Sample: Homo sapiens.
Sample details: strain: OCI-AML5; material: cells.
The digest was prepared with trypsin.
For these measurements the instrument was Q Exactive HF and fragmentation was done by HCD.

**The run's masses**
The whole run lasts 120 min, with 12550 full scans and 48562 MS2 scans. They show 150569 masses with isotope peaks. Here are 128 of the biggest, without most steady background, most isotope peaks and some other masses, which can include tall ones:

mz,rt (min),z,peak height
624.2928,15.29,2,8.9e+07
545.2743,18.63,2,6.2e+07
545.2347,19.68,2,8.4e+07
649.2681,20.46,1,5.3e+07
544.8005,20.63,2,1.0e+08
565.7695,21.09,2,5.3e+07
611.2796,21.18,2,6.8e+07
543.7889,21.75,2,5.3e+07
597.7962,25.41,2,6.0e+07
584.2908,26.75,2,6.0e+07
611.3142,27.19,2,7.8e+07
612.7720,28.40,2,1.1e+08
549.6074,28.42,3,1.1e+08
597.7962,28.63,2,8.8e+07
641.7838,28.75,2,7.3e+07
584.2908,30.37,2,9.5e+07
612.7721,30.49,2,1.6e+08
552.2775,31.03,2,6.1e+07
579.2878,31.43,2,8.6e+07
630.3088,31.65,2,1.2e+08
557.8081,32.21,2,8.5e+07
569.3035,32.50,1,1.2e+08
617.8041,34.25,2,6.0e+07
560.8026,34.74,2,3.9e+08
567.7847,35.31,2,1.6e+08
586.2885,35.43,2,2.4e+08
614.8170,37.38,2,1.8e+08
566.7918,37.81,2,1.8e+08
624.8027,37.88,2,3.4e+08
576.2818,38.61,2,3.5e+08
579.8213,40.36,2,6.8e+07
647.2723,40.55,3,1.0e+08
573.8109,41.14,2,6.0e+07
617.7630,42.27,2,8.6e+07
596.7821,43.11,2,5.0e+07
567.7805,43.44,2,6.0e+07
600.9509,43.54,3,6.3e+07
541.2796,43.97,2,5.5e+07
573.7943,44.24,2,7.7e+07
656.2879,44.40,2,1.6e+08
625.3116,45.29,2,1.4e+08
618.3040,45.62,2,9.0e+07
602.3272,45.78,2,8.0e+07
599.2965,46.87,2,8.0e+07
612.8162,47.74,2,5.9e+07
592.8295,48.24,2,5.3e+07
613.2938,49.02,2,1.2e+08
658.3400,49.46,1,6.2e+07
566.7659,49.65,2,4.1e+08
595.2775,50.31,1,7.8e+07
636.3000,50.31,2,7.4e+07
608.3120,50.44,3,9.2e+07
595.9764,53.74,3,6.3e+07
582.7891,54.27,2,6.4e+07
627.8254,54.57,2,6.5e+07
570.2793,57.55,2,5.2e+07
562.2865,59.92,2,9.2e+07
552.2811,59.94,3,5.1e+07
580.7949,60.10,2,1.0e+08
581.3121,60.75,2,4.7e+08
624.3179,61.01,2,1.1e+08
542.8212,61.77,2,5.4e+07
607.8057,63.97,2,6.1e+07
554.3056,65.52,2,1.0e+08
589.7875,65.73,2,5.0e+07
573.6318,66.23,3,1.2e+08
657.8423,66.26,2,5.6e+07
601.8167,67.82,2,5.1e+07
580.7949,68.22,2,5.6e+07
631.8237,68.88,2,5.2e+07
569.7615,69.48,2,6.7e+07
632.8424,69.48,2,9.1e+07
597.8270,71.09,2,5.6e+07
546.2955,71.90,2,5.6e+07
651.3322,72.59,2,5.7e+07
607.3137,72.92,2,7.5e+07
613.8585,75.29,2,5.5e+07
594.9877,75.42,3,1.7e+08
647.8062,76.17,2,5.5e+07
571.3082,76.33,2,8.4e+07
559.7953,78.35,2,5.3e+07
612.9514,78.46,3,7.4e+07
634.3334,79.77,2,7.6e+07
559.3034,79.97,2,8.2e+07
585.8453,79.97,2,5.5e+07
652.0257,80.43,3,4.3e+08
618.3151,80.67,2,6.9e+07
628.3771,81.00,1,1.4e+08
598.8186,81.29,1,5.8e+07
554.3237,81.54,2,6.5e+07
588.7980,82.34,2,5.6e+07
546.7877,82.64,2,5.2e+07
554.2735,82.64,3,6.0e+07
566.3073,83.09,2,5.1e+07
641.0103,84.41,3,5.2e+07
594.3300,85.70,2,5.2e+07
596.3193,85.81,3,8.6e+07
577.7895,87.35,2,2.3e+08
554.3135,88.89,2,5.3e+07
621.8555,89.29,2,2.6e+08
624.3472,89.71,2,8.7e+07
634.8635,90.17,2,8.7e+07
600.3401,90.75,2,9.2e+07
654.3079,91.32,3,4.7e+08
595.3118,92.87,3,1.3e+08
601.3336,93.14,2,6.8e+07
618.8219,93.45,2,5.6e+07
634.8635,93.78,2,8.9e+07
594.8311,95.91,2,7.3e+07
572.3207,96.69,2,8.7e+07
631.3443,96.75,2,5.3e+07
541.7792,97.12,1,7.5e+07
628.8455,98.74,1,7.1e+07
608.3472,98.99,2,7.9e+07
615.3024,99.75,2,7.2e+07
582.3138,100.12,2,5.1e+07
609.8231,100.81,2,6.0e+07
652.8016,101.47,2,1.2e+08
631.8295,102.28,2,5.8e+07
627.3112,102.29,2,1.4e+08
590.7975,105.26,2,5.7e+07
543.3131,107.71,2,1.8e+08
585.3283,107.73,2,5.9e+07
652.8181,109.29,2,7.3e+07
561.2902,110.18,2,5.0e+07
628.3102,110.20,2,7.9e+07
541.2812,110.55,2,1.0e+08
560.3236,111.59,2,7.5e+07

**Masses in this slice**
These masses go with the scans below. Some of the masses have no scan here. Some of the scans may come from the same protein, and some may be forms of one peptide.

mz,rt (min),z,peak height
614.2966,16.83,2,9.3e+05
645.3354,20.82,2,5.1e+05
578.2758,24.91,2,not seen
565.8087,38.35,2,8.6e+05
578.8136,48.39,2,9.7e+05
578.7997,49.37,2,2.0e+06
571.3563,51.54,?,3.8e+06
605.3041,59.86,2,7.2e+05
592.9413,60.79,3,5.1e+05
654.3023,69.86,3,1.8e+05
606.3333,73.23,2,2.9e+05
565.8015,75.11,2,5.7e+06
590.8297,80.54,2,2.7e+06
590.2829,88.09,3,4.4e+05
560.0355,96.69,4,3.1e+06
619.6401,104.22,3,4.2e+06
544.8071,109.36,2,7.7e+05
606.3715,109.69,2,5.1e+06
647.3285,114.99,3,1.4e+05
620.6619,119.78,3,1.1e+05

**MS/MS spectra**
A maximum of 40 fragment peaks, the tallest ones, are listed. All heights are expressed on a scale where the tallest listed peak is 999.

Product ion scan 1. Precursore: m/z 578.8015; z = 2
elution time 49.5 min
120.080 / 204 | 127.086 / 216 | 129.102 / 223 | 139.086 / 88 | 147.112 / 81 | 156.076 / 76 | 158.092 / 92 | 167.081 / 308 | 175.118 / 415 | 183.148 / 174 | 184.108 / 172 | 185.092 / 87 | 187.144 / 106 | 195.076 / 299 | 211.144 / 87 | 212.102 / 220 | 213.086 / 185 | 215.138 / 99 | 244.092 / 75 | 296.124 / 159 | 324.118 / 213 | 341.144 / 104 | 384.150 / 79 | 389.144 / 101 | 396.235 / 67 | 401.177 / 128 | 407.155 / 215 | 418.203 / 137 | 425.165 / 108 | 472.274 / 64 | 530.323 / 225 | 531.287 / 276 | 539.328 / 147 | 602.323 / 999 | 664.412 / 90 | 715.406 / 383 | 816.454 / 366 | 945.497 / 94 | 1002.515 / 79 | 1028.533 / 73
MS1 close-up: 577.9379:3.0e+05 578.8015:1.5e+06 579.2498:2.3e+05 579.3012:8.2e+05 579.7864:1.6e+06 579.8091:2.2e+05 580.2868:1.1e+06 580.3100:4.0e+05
Ranked matches:
- [+26.0157]-QGETLALNER: favoured, 75%
Fragment annotation:
y1 +R 175.118
y3 +NE 418.203
y4 +L 531.287
y5 +A 602.323
y6 +L 715.406
y7 +T 816.454
y8 +E 945.497
y9 +G 1002.515
b2 +[+26.0157]-QG 212.102
b3 +E 341.144
y1-NH3 158.092
y3-NH3 401.177
b2-NH3 195.076
b3-NH3 324.118
b4-NH3 425.165
a1 127.086
a2 184.108
int(TL-CO) 187.144
int(TL) 215.138
int(NE) 244.092

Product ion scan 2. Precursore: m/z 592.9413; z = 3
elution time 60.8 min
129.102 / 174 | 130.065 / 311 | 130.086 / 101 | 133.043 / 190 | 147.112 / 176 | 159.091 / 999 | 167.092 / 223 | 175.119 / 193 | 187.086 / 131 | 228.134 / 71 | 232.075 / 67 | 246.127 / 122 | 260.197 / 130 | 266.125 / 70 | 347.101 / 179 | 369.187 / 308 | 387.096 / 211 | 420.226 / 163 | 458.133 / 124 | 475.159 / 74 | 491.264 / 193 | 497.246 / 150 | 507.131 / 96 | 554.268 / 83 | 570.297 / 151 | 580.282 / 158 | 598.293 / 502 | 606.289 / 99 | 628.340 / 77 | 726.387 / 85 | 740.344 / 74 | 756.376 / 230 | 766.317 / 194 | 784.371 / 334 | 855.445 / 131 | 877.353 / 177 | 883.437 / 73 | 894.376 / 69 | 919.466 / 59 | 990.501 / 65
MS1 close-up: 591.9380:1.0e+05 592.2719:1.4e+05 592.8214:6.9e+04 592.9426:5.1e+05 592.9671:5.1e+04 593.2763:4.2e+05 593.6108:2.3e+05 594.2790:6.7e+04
Ranked matches:
- RPDQTWVQC[+57.0215]DAC[+57.0215]LK: secure, 99%
Fragment annotation:
y1 +K 147.112
y2 +L 260.197
y3 +C[+57.0215] 420.226
y4 +A 491.264
y5 +D 606.289
y6 +C[+57.0215] 766.317
y7 +Q 894.376
b3 +RPD 369.187
b4 +Q 497.246
b5 +T 598.293
b6 +W 784.371
b7 +V 883.437
y1-H2O 129.102
y1-NH3 130.086
y7-NH3 877.353
b5-H2O 580.282
a5 570.297
a6 756.376
a7 855.445
int(VQ) 228.134
int(AC[+57.0215]) 232.075
int(C[+57.0215]DA) 347.101
int(QC[+57.0215]DA) 475.159
int(C[+57.0215]DAC[+57.0215]) 507.131
imm. C(cam) 133.043
imm. W 159.091

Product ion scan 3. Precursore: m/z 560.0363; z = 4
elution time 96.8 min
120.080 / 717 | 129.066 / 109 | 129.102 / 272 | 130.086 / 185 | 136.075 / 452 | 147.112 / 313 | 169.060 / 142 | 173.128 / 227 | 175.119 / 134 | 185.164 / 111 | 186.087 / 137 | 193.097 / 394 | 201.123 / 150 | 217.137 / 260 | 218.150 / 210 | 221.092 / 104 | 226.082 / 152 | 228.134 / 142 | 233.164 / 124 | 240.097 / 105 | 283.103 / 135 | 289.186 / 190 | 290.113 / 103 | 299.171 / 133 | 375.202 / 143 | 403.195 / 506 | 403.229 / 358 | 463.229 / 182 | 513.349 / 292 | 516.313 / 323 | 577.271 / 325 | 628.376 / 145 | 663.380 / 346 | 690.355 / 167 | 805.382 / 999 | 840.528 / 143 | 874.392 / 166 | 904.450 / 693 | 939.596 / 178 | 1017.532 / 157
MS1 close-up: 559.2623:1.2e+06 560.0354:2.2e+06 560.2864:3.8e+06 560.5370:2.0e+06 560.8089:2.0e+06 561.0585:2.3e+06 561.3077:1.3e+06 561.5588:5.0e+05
Ranked matches:
- [+26.0157]-LGEHNIDVLEGNEQFINAAK: probable, 85%
Fragment annotation:
y1 +K 147.112
y2 +A 218.150
y3 +A 289.186
y4 +N 403.229
y5 +I 516.313
y6 +F 663.380
b4 463.229
b5 +N 577.271
b6 +I 690.355
b7 +D 805.382
b7++ 403.195
b8 +V 904.450
b9 +L 1017.532
y1-H2O 129.102
y1-NH3 130.086
y2-NH3 201.123
int(NA) 186.087
int(NI) 228.134
int(INA) 299.171
int(FIN) 375.202
imm. F 120.080

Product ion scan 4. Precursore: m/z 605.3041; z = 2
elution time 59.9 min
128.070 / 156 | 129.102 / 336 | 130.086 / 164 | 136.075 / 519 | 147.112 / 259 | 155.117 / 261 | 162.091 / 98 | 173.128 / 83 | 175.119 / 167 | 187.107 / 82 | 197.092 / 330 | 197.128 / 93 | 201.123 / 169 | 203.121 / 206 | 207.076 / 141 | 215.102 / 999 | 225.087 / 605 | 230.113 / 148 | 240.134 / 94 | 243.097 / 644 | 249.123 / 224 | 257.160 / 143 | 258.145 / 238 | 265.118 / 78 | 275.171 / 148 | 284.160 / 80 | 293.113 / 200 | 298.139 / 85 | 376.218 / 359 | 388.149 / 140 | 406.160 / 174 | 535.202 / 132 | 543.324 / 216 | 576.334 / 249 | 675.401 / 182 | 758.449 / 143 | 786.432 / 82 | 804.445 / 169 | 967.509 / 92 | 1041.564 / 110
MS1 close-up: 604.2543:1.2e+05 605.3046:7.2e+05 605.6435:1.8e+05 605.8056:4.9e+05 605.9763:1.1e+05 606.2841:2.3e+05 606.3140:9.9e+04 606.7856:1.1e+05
Ranked matches:
- [+26.0157]-ESYEVSLTQK: probable, 90%
Fragment annotation:
y1 +K 147.112
y2 +Q 275.171
y3 +T 376.218
y5 +SL 576.334
y6 +V 675.401
y7 +E 804.445
y8 +Y 967.509
b2 +[+26.0157]-ES 243.097
b3 +Y 406.160
b4 +E 535.202
y1-H2O 129.102
y1-NH3 130.086
y2-H2O 257.160
y2-NH3 258.145
y7-H2O 786.432
b2-H2O 225.087
b3-H2O 388.149
a1 128.070
a2 215.102
int(SL-CO) 173.128
int(VS) 187.107
int(SL) 201.123
int(TQ) 230.113
int(YE-CO) 265.118
int(YE) 293.113
imm. Y 136.075

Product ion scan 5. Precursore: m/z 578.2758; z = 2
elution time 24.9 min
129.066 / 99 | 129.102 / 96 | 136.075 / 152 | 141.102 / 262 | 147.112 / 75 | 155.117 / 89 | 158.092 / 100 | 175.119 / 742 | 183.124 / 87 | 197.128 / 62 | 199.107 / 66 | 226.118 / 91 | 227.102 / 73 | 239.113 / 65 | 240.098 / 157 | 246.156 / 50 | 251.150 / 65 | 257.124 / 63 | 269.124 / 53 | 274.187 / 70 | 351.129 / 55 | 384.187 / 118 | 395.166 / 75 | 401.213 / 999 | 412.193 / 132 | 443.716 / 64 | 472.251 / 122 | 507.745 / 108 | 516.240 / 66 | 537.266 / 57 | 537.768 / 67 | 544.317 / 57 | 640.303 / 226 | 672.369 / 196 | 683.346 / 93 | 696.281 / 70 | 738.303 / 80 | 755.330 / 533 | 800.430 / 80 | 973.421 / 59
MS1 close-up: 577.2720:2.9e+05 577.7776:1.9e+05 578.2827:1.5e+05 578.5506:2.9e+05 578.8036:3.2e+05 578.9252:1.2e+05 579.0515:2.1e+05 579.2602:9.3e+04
Ranked matches:
- [+26.0157]-RNDLDDPER: probable, 85%
Fragment annotation:
y1 +R 175.119
y3 +PE 401.213
y4 +D 516.240
y8 973.421
b1 +[+26.0157]-R 183.124
b3 +ND 412.193
b5 +LD 640.303
b6 +D 755.330
y1-NH3 158.092
y3-NH3 384.187
b3-NH3 395.166
b6-NH3 738.303
int(PE-CO) 199.107
int(PE) 227.102

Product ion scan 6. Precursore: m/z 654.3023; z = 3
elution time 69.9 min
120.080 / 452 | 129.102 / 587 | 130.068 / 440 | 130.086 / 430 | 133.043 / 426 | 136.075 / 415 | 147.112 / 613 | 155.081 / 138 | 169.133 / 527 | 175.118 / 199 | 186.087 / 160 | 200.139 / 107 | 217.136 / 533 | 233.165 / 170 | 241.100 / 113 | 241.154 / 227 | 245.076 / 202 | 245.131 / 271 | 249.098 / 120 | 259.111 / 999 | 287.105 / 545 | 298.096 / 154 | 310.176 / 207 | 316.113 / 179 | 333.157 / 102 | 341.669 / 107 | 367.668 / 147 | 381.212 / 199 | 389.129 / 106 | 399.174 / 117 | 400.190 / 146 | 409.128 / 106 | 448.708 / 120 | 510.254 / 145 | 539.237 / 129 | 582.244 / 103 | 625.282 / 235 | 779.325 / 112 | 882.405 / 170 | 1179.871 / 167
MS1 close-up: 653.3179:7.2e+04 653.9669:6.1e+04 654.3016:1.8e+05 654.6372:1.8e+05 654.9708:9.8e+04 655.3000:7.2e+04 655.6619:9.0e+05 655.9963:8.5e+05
Ranked matches:
- [+26.0157]-EMIQHC[+57.0215]VNANIDEAYK: probable, 90%
Fragment annotation:
y1 +K 147.112
y2 +Y 310.176
y3 +A 381.212
y4 +E 510.254
y5 +D 625.282
b2 +[+26.0157]-EM 287.105
b3 +I 400.190
b5++ +QH 333.157
y1-H2O 129.102
y1-NH3 130.086
a2 259.111
int(DEA) 316.113
int(IQHC[+57.0215]) 539.237
imm. C(cam) 133.043
imm. Y 136.075

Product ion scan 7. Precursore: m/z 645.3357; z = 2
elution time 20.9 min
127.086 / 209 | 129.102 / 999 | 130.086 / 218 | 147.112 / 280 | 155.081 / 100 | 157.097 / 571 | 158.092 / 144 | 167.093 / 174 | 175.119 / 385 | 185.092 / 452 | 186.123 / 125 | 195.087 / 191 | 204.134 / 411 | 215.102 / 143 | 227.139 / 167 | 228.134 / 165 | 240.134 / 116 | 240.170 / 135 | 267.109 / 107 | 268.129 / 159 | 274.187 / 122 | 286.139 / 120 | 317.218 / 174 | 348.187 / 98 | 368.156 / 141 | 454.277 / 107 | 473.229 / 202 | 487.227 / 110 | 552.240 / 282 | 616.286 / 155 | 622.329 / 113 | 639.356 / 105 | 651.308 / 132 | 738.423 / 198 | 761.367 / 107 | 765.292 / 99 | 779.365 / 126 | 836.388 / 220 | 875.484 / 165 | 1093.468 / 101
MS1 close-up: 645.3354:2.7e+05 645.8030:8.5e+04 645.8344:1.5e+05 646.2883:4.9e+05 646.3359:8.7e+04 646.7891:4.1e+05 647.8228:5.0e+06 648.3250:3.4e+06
Ranked matches:
- [+26.0157]-SATEHVQGHLGK: probable, 90%
Fragment annotation:
y1 +K 147.112
y2 +G 204.134
y3 +L 317.218
y4 +H 454.277
y6 +QG 639.356
y7 +V 738.423
y8 +H 875.484
b2 +[+26.0157]-SA 185.092
b3 +T 286.139
b5 +EH 552.240
b6 +V 651.308
b7 +Q 779.365
b8 +G 836.388
b9++ +H 487.227
y1-H2O 129.102
y1-NH3 130.086
y2-H2O 186.123
y6-NH3 622.329
b3-H2O 268.129
a2 157.097
int(GH-CO) 167.093
int(GH) 195.087
int(VQ) 228.134
int(EH) 267.109
int(TEH) 368.156

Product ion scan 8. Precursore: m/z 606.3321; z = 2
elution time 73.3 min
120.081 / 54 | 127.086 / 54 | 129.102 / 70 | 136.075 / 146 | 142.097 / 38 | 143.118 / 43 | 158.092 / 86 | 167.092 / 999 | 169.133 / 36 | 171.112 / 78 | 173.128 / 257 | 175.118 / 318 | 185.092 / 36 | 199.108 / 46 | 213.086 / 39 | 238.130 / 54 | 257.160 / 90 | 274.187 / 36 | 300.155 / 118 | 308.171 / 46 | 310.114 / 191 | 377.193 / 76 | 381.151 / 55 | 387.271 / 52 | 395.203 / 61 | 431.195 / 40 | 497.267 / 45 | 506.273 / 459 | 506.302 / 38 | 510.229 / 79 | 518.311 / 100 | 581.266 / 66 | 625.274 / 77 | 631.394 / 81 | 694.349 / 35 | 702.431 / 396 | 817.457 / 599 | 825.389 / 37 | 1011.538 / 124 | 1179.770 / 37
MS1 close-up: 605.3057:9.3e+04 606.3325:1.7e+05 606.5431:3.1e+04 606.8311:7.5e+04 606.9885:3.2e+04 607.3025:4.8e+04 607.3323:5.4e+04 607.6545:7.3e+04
Ranked matches:
- SLH[+57.0215]DAIMIVR: probable, 90%
Fragment annotation:
y1 +R 175.118
y2 +V 274.187
y3 +I 387.271
y4 +M 518.311
y5 +I 631.394
y6 +A 702.431
y7 +D 817.457
y8 +H[+57.0215] 1011.538
y8++ 506.273
b3 +SLH[+57.0215] 395.203
b4 +D 510.229
b5 +A 581.266
b6 +I 694.349
b7 +M 825.389
y1-NH3 158.092
y2-NH3 257.160
y8-H2O++ 497.267
b3-H2O 377.193
a2 173.128
int(DAI) 300.155
int(LH[+57.0215]) 308.171
int(H[+57.0215]D) 310.114
int(H[+57.0215]DA) 381.151
int(DAIM) 431.195

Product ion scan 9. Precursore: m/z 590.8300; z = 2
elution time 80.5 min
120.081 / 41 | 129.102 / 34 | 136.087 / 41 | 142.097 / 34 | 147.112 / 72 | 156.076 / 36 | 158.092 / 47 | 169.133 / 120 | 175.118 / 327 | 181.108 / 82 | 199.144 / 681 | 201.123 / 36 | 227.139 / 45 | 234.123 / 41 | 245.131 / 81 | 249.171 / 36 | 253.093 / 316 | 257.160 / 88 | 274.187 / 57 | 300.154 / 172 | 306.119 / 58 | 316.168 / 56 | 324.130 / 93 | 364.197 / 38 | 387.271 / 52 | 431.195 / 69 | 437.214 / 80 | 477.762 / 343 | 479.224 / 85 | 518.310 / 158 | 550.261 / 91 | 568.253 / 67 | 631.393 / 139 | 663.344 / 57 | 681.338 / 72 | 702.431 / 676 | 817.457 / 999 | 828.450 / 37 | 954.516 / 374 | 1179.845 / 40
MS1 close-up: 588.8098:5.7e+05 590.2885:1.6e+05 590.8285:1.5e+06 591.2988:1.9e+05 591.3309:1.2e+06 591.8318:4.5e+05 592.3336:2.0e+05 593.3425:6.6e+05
Against scan 8, this peptide measures about 31.00 Da lighter. The peaks in common include that scan's y1, y2, y3, y4, y5, y6 and y7. Shifted by that mass: scan 8's b3 to 364.197, b4 to 479.224, b5 to 550.261, b6 to 663.344.
Ranked matches:
- [+26.0157]-SLHDAIMIVR: probable, 85%
Fragment annotation:
y1 +R 175.118
y2 +V 274.187
y3 +I 387.271
y4 +M 518.310
y5 +I 631.393
y6 +A 702.431
y7 +D 817.457
y8 +H 954.516
y8++ 477.762
b2 +[+26.0157]-SL 227.139
b3 +H 364.197
b4 +D 479.224
b5 +A 550.261
b6 +I 663.344
y1-NH3 158.092
y2-NH3 257.160
a2 199.144
int(IM) 245.131
int(HD) 253.093
int(DAI) 300.154
int(AIM) 316.168
int(HDA) 324.130
int(DAIM) 431.195
int(LHDA) 437.214

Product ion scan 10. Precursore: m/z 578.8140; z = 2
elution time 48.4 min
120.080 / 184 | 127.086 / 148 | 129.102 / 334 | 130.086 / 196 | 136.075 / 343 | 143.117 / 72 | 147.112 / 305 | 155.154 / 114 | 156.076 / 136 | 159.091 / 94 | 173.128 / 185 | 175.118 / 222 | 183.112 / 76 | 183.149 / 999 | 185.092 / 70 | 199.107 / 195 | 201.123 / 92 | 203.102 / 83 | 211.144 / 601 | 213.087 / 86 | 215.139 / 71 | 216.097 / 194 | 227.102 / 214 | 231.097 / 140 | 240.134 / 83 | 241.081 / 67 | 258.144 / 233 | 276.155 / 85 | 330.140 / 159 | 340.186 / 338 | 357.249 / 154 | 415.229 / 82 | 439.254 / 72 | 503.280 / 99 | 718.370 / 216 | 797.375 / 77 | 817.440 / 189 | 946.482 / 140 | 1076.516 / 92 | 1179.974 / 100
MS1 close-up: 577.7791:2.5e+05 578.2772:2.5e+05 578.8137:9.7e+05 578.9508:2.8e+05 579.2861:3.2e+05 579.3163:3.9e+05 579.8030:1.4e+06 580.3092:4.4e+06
Ranked matches:
- [+26.0157]-LAEVSQNIEK: probable, 85%
Fragment annotation:
y1 +K 147.112
y2 +E 276.155
y4 +NI 503.280
y6 +SQ 718.370
y7 +V 817.440
y8 +E 946.482
b2 +[+26.0157]-LA 211.144
b3 +E 340.186
b4 +V 439.254
y1-H2O 129.102
y1-NH3 130.086
y2-H2O 258.144
a2 183.149
int(SQ) 216.097
int(SQN) 330.140

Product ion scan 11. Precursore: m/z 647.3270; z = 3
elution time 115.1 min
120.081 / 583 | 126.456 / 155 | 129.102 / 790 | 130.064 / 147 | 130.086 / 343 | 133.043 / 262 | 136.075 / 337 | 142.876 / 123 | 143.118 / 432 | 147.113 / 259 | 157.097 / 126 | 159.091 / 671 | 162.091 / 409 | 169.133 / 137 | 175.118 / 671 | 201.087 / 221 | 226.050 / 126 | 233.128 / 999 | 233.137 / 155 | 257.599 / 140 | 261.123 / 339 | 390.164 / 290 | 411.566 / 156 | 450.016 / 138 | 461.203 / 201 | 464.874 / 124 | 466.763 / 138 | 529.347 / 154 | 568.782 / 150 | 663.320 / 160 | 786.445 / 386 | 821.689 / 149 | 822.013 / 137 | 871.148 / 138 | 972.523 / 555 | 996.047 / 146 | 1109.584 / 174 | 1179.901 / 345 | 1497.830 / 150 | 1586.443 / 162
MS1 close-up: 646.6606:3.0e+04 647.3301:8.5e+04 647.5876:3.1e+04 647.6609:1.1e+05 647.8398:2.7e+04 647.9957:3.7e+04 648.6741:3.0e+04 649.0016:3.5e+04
Ranked matches:
- [+26.0157]-YAEALEQHWQELQLR: probable, 90%
Fragment annotation:
y1 +R 175.118
y4 +LQL 529.347
y6 +QE 786.445
y7 +W 972.523
y8 +H 1109.584
b2 +[+26.0157]-YA 261.123
b3 +E 390.164
b4 +A 461.203
a1 162.091
a2 233.128
int(AE) 201.087
imm. Y 136.075
imm. W 159.091

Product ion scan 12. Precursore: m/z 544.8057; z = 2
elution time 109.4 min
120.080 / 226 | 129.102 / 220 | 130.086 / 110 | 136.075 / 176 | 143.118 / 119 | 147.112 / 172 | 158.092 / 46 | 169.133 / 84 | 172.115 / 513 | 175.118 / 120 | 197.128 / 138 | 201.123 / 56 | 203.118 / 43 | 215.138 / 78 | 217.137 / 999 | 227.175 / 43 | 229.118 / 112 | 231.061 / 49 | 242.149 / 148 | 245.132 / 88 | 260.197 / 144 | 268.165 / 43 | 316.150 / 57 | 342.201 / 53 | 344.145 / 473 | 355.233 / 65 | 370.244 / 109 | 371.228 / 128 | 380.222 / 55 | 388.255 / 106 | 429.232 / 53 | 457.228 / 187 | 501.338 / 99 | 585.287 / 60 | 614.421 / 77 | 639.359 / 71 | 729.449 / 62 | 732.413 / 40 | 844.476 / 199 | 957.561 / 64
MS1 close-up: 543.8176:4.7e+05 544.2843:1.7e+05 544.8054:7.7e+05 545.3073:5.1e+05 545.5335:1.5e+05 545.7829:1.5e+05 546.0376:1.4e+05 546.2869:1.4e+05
Ranked matches:
- MLDDLLQLK: secure, 99%
Fragment annotation:
y1 +K 147.112
y2 +L 260.197
y3 +Q 388.255
y4 +L 501.338
y5 +L 614.421
y6 +D 729.449
y7 +D 844.476
y8 +L 957.561
b2 +ML 245.132
y1-H2O 129.102
y1-NH3 130.086
y3-H2O 370.244
y3-NH3 371.228
a2 217.137
int(DLL) 342.201
int(LDD) 344.145
int(LLQ) 355.233
int(LDDL) 457.228

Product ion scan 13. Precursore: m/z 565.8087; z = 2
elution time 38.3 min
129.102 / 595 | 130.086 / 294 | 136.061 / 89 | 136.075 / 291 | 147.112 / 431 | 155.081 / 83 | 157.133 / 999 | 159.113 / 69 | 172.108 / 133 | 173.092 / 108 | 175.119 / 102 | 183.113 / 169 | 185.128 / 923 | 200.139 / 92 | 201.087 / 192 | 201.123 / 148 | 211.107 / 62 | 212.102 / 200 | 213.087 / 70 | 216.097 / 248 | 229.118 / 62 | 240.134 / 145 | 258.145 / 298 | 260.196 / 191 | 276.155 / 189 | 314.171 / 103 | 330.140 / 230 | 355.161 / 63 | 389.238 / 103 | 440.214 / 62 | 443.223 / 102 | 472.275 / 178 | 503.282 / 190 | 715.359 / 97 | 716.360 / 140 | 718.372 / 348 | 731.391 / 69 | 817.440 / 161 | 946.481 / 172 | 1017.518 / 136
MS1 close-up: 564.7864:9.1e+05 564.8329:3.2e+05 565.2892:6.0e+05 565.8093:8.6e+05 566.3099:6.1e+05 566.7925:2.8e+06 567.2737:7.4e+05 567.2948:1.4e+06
Relative to scan 10, this peptide measures about 26.01 Da lighter. The peaks in common include scan 10's y1, y2, y4, y6, y7 and y8. Shifted by that mass: that scan's b2 to 185.128, b3 to 314.171.
Ranked matches:
- LAEVSQNIEK: secure, 99%
Fragment annotation:
y1 +K 147.112
y2 +E 276.155
y3 +I 389.238
y4 +N 503.282
y6 +SQ 718.372
y7 +V 817.440
y8 +E 946.481
y9 +A 1017.518
b2 +LA 185.128
b3 +E 314.171
y1-H2O 129.102
y1-NH3 130.086
y2-H2O 258.145
a2 157.133
int(AE-CO) 173.092
int(AE) 201.087
int(EV-CO) 201.123
int(EV-H2O) 211.107
int(SQ) 216.097
int(EV) 229.118
int(SQN) 330.140
int(SQNI) 443.223

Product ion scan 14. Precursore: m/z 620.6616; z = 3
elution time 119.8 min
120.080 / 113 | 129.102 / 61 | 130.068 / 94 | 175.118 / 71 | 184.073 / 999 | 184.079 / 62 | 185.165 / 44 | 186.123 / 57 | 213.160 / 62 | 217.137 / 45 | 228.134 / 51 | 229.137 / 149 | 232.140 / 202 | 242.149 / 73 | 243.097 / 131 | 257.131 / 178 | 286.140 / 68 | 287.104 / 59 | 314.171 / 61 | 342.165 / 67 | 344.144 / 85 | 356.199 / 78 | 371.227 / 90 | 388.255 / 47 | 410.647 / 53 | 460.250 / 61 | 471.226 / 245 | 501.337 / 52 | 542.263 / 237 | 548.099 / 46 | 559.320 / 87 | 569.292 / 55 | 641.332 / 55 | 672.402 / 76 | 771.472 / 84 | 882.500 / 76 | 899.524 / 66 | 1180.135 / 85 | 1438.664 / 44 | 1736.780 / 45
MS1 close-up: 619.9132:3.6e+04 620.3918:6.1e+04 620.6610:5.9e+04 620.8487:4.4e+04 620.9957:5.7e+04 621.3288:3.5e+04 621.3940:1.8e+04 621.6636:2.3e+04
Ranked matches:
- [+26.0157]-MVVDAVMMLDDLLQLK: uncertain, 40%
Fragment annotation:
y3 +QLK 388.255
y4 +L 501.337
b2 +[+26.0157]-MV 257.131
b3 +V 356.199
b4 +D 471.226
b5 +A 542.263
b6 +V 641.332
y1-H2O 129.102
y3-NH3 371.227
a1 130.068
a2 229.137
int(VDA) 286.140
int(VVD) 314.171
int(LDD) 344.144

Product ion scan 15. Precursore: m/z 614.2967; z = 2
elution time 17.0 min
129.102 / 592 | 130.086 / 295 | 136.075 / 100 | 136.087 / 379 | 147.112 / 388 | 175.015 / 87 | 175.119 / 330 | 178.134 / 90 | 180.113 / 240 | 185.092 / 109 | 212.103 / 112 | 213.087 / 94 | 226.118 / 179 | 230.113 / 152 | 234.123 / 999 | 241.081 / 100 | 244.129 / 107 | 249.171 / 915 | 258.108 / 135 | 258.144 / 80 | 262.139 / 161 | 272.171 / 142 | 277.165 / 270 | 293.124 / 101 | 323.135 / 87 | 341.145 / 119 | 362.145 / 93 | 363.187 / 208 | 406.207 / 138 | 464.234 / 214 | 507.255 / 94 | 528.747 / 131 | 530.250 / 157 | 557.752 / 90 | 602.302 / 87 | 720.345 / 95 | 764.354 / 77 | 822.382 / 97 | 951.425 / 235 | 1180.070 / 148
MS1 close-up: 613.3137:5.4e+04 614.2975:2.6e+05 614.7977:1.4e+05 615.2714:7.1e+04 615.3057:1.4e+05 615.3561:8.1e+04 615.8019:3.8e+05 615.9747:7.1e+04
Ranked matches:
- [+26.0157]-IHETQETTDK: probable, 85%
Fragment annotation:
y1 +K 147.112
y2 +D 262.139
y3 +T 363.187
y4 +T 464.234
y7 +TQE 822.382
y8 +E 951.425
b2 +[+26.0157]-IH 277.165
b3 +E 406.207
b4 +T 507.255
b6 +QE 764.354
y1-H2O 129.102
y1-NH3 130.086
y2-H2O 244.129
a2 249.171

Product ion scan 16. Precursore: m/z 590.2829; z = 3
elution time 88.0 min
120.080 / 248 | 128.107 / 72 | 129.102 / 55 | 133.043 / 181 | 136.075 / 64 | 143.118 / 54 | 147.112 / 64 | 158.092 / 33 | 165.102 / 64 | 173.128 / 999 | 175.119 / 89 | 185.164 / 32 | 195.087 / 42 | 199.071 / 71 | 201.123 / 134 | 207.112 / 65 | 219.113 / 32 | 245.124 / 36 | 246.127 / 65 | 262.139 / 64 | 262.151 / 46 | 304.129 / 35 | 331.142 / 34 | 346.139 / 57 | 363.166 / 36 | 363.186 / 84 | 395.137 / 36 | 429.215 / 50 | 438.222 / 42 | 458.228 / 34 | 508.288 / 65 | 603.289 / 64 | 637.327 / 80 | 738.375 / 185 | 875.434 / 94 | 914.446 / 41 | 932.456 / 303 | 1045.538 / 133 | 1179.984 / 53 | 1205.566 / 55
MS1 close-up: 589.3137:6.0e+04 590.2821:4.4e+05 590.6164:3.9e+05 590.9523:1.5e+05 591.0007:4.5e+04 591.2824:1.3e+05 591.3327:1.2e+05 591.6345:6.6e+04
Ranked matches:
- SIESFC[+57.0215]LGHTEFVSR: secure, 99%
Fragment annotation:
y1 +R 175.119
y2 +S 262.151
y4 +FV 508.288
y5 +E 637.327
y6 +T 738.375
y7 +H 875.434
y7++ 438.222
y8 +G 932.456
y9 +L 1045.538
y10 +C[+57.0215] 1205.566
y10++ 603.289
b2 +SI 201.123
y1-NH3 158.092
y2-NH3 245.124
y7-H2O++ 429.215
y8-H2O 914.446
a2 173.128
int(GH) 195.087
int(C[+57.0215]LG) 331.142
int(SFC[+57.0215]) 395.137
imm. F 120.080
imm. C(cam) 133.043

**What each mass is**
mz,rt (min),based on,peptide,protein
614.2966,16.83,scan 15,[+26.0157]-IHETQETTDK,MORC3
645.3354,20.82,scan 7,[+26.0157]-SATEHVQGHLGK,GRK2
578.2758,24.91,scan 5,[+26.0157]-RNDLDDPER,SF3B3
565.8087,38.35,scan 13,LAEVSQNIEK,FNBP1
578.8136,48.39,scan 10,[+26.0157]-LAEVSQNIEK,FNBP1
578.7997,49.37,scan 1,[+26.0157]-QGETLALNER (uncertain),"GRK2 (or a close relative), if the peptide is right"
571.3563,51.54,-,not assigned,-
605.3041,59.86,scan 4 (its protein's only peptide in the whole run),[+26.0157]-ESYEVSLTQK,OCIAD1 (rests on one peptide)
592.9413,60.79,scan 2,RPDQTWVQC[+57.0215]DAC[+57.0215]LK,MORC3
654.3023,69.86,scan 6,[+26.0157]-EMIQHC[+57.0215]VNANIDEAYK,RFC2
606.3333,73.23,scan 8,SLH[+57.0215]DAIMIVR,CCT7
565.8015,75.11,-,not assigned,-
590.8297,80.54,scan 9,[+26.0157]-SLHDAIMIVR,CCT7
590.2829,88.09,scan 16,SIESFC[+57.0215]LGHTEFVSR,WDR4
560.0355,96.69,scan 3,[+26.0157]-LGEHNIDVLEGNEQFINAAK,"Trypsin (P00761) of Sus scrofa, a contaminant"
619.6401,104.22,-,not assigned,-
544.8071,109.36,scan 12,MLDDLLQLK,CCT7
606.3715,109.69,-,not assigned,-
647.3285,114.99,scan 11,[+26.0157]-YAEALEQHWQELQLR,TONSL
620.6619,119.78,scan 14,[+26.0157]-MVVDAVMMLDDLLQLK (only a guess),"CCT7, if the peptide is right"

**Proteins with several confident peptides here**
- Scans 2 and 15: 2 peptides of MORC family CW-type zinc finger protein 3 (MORC3, Q14149). These scans cover residues 405-418 and 678-687 of its 939 residues.
- Scans 8, 9 and 12: 2 peptides of T-complex protein 1 subunit eta (CCT7, Q99832). These scans cover residues 185-193 and 388-397 of its 543 residues. Scan 14 may belong here too.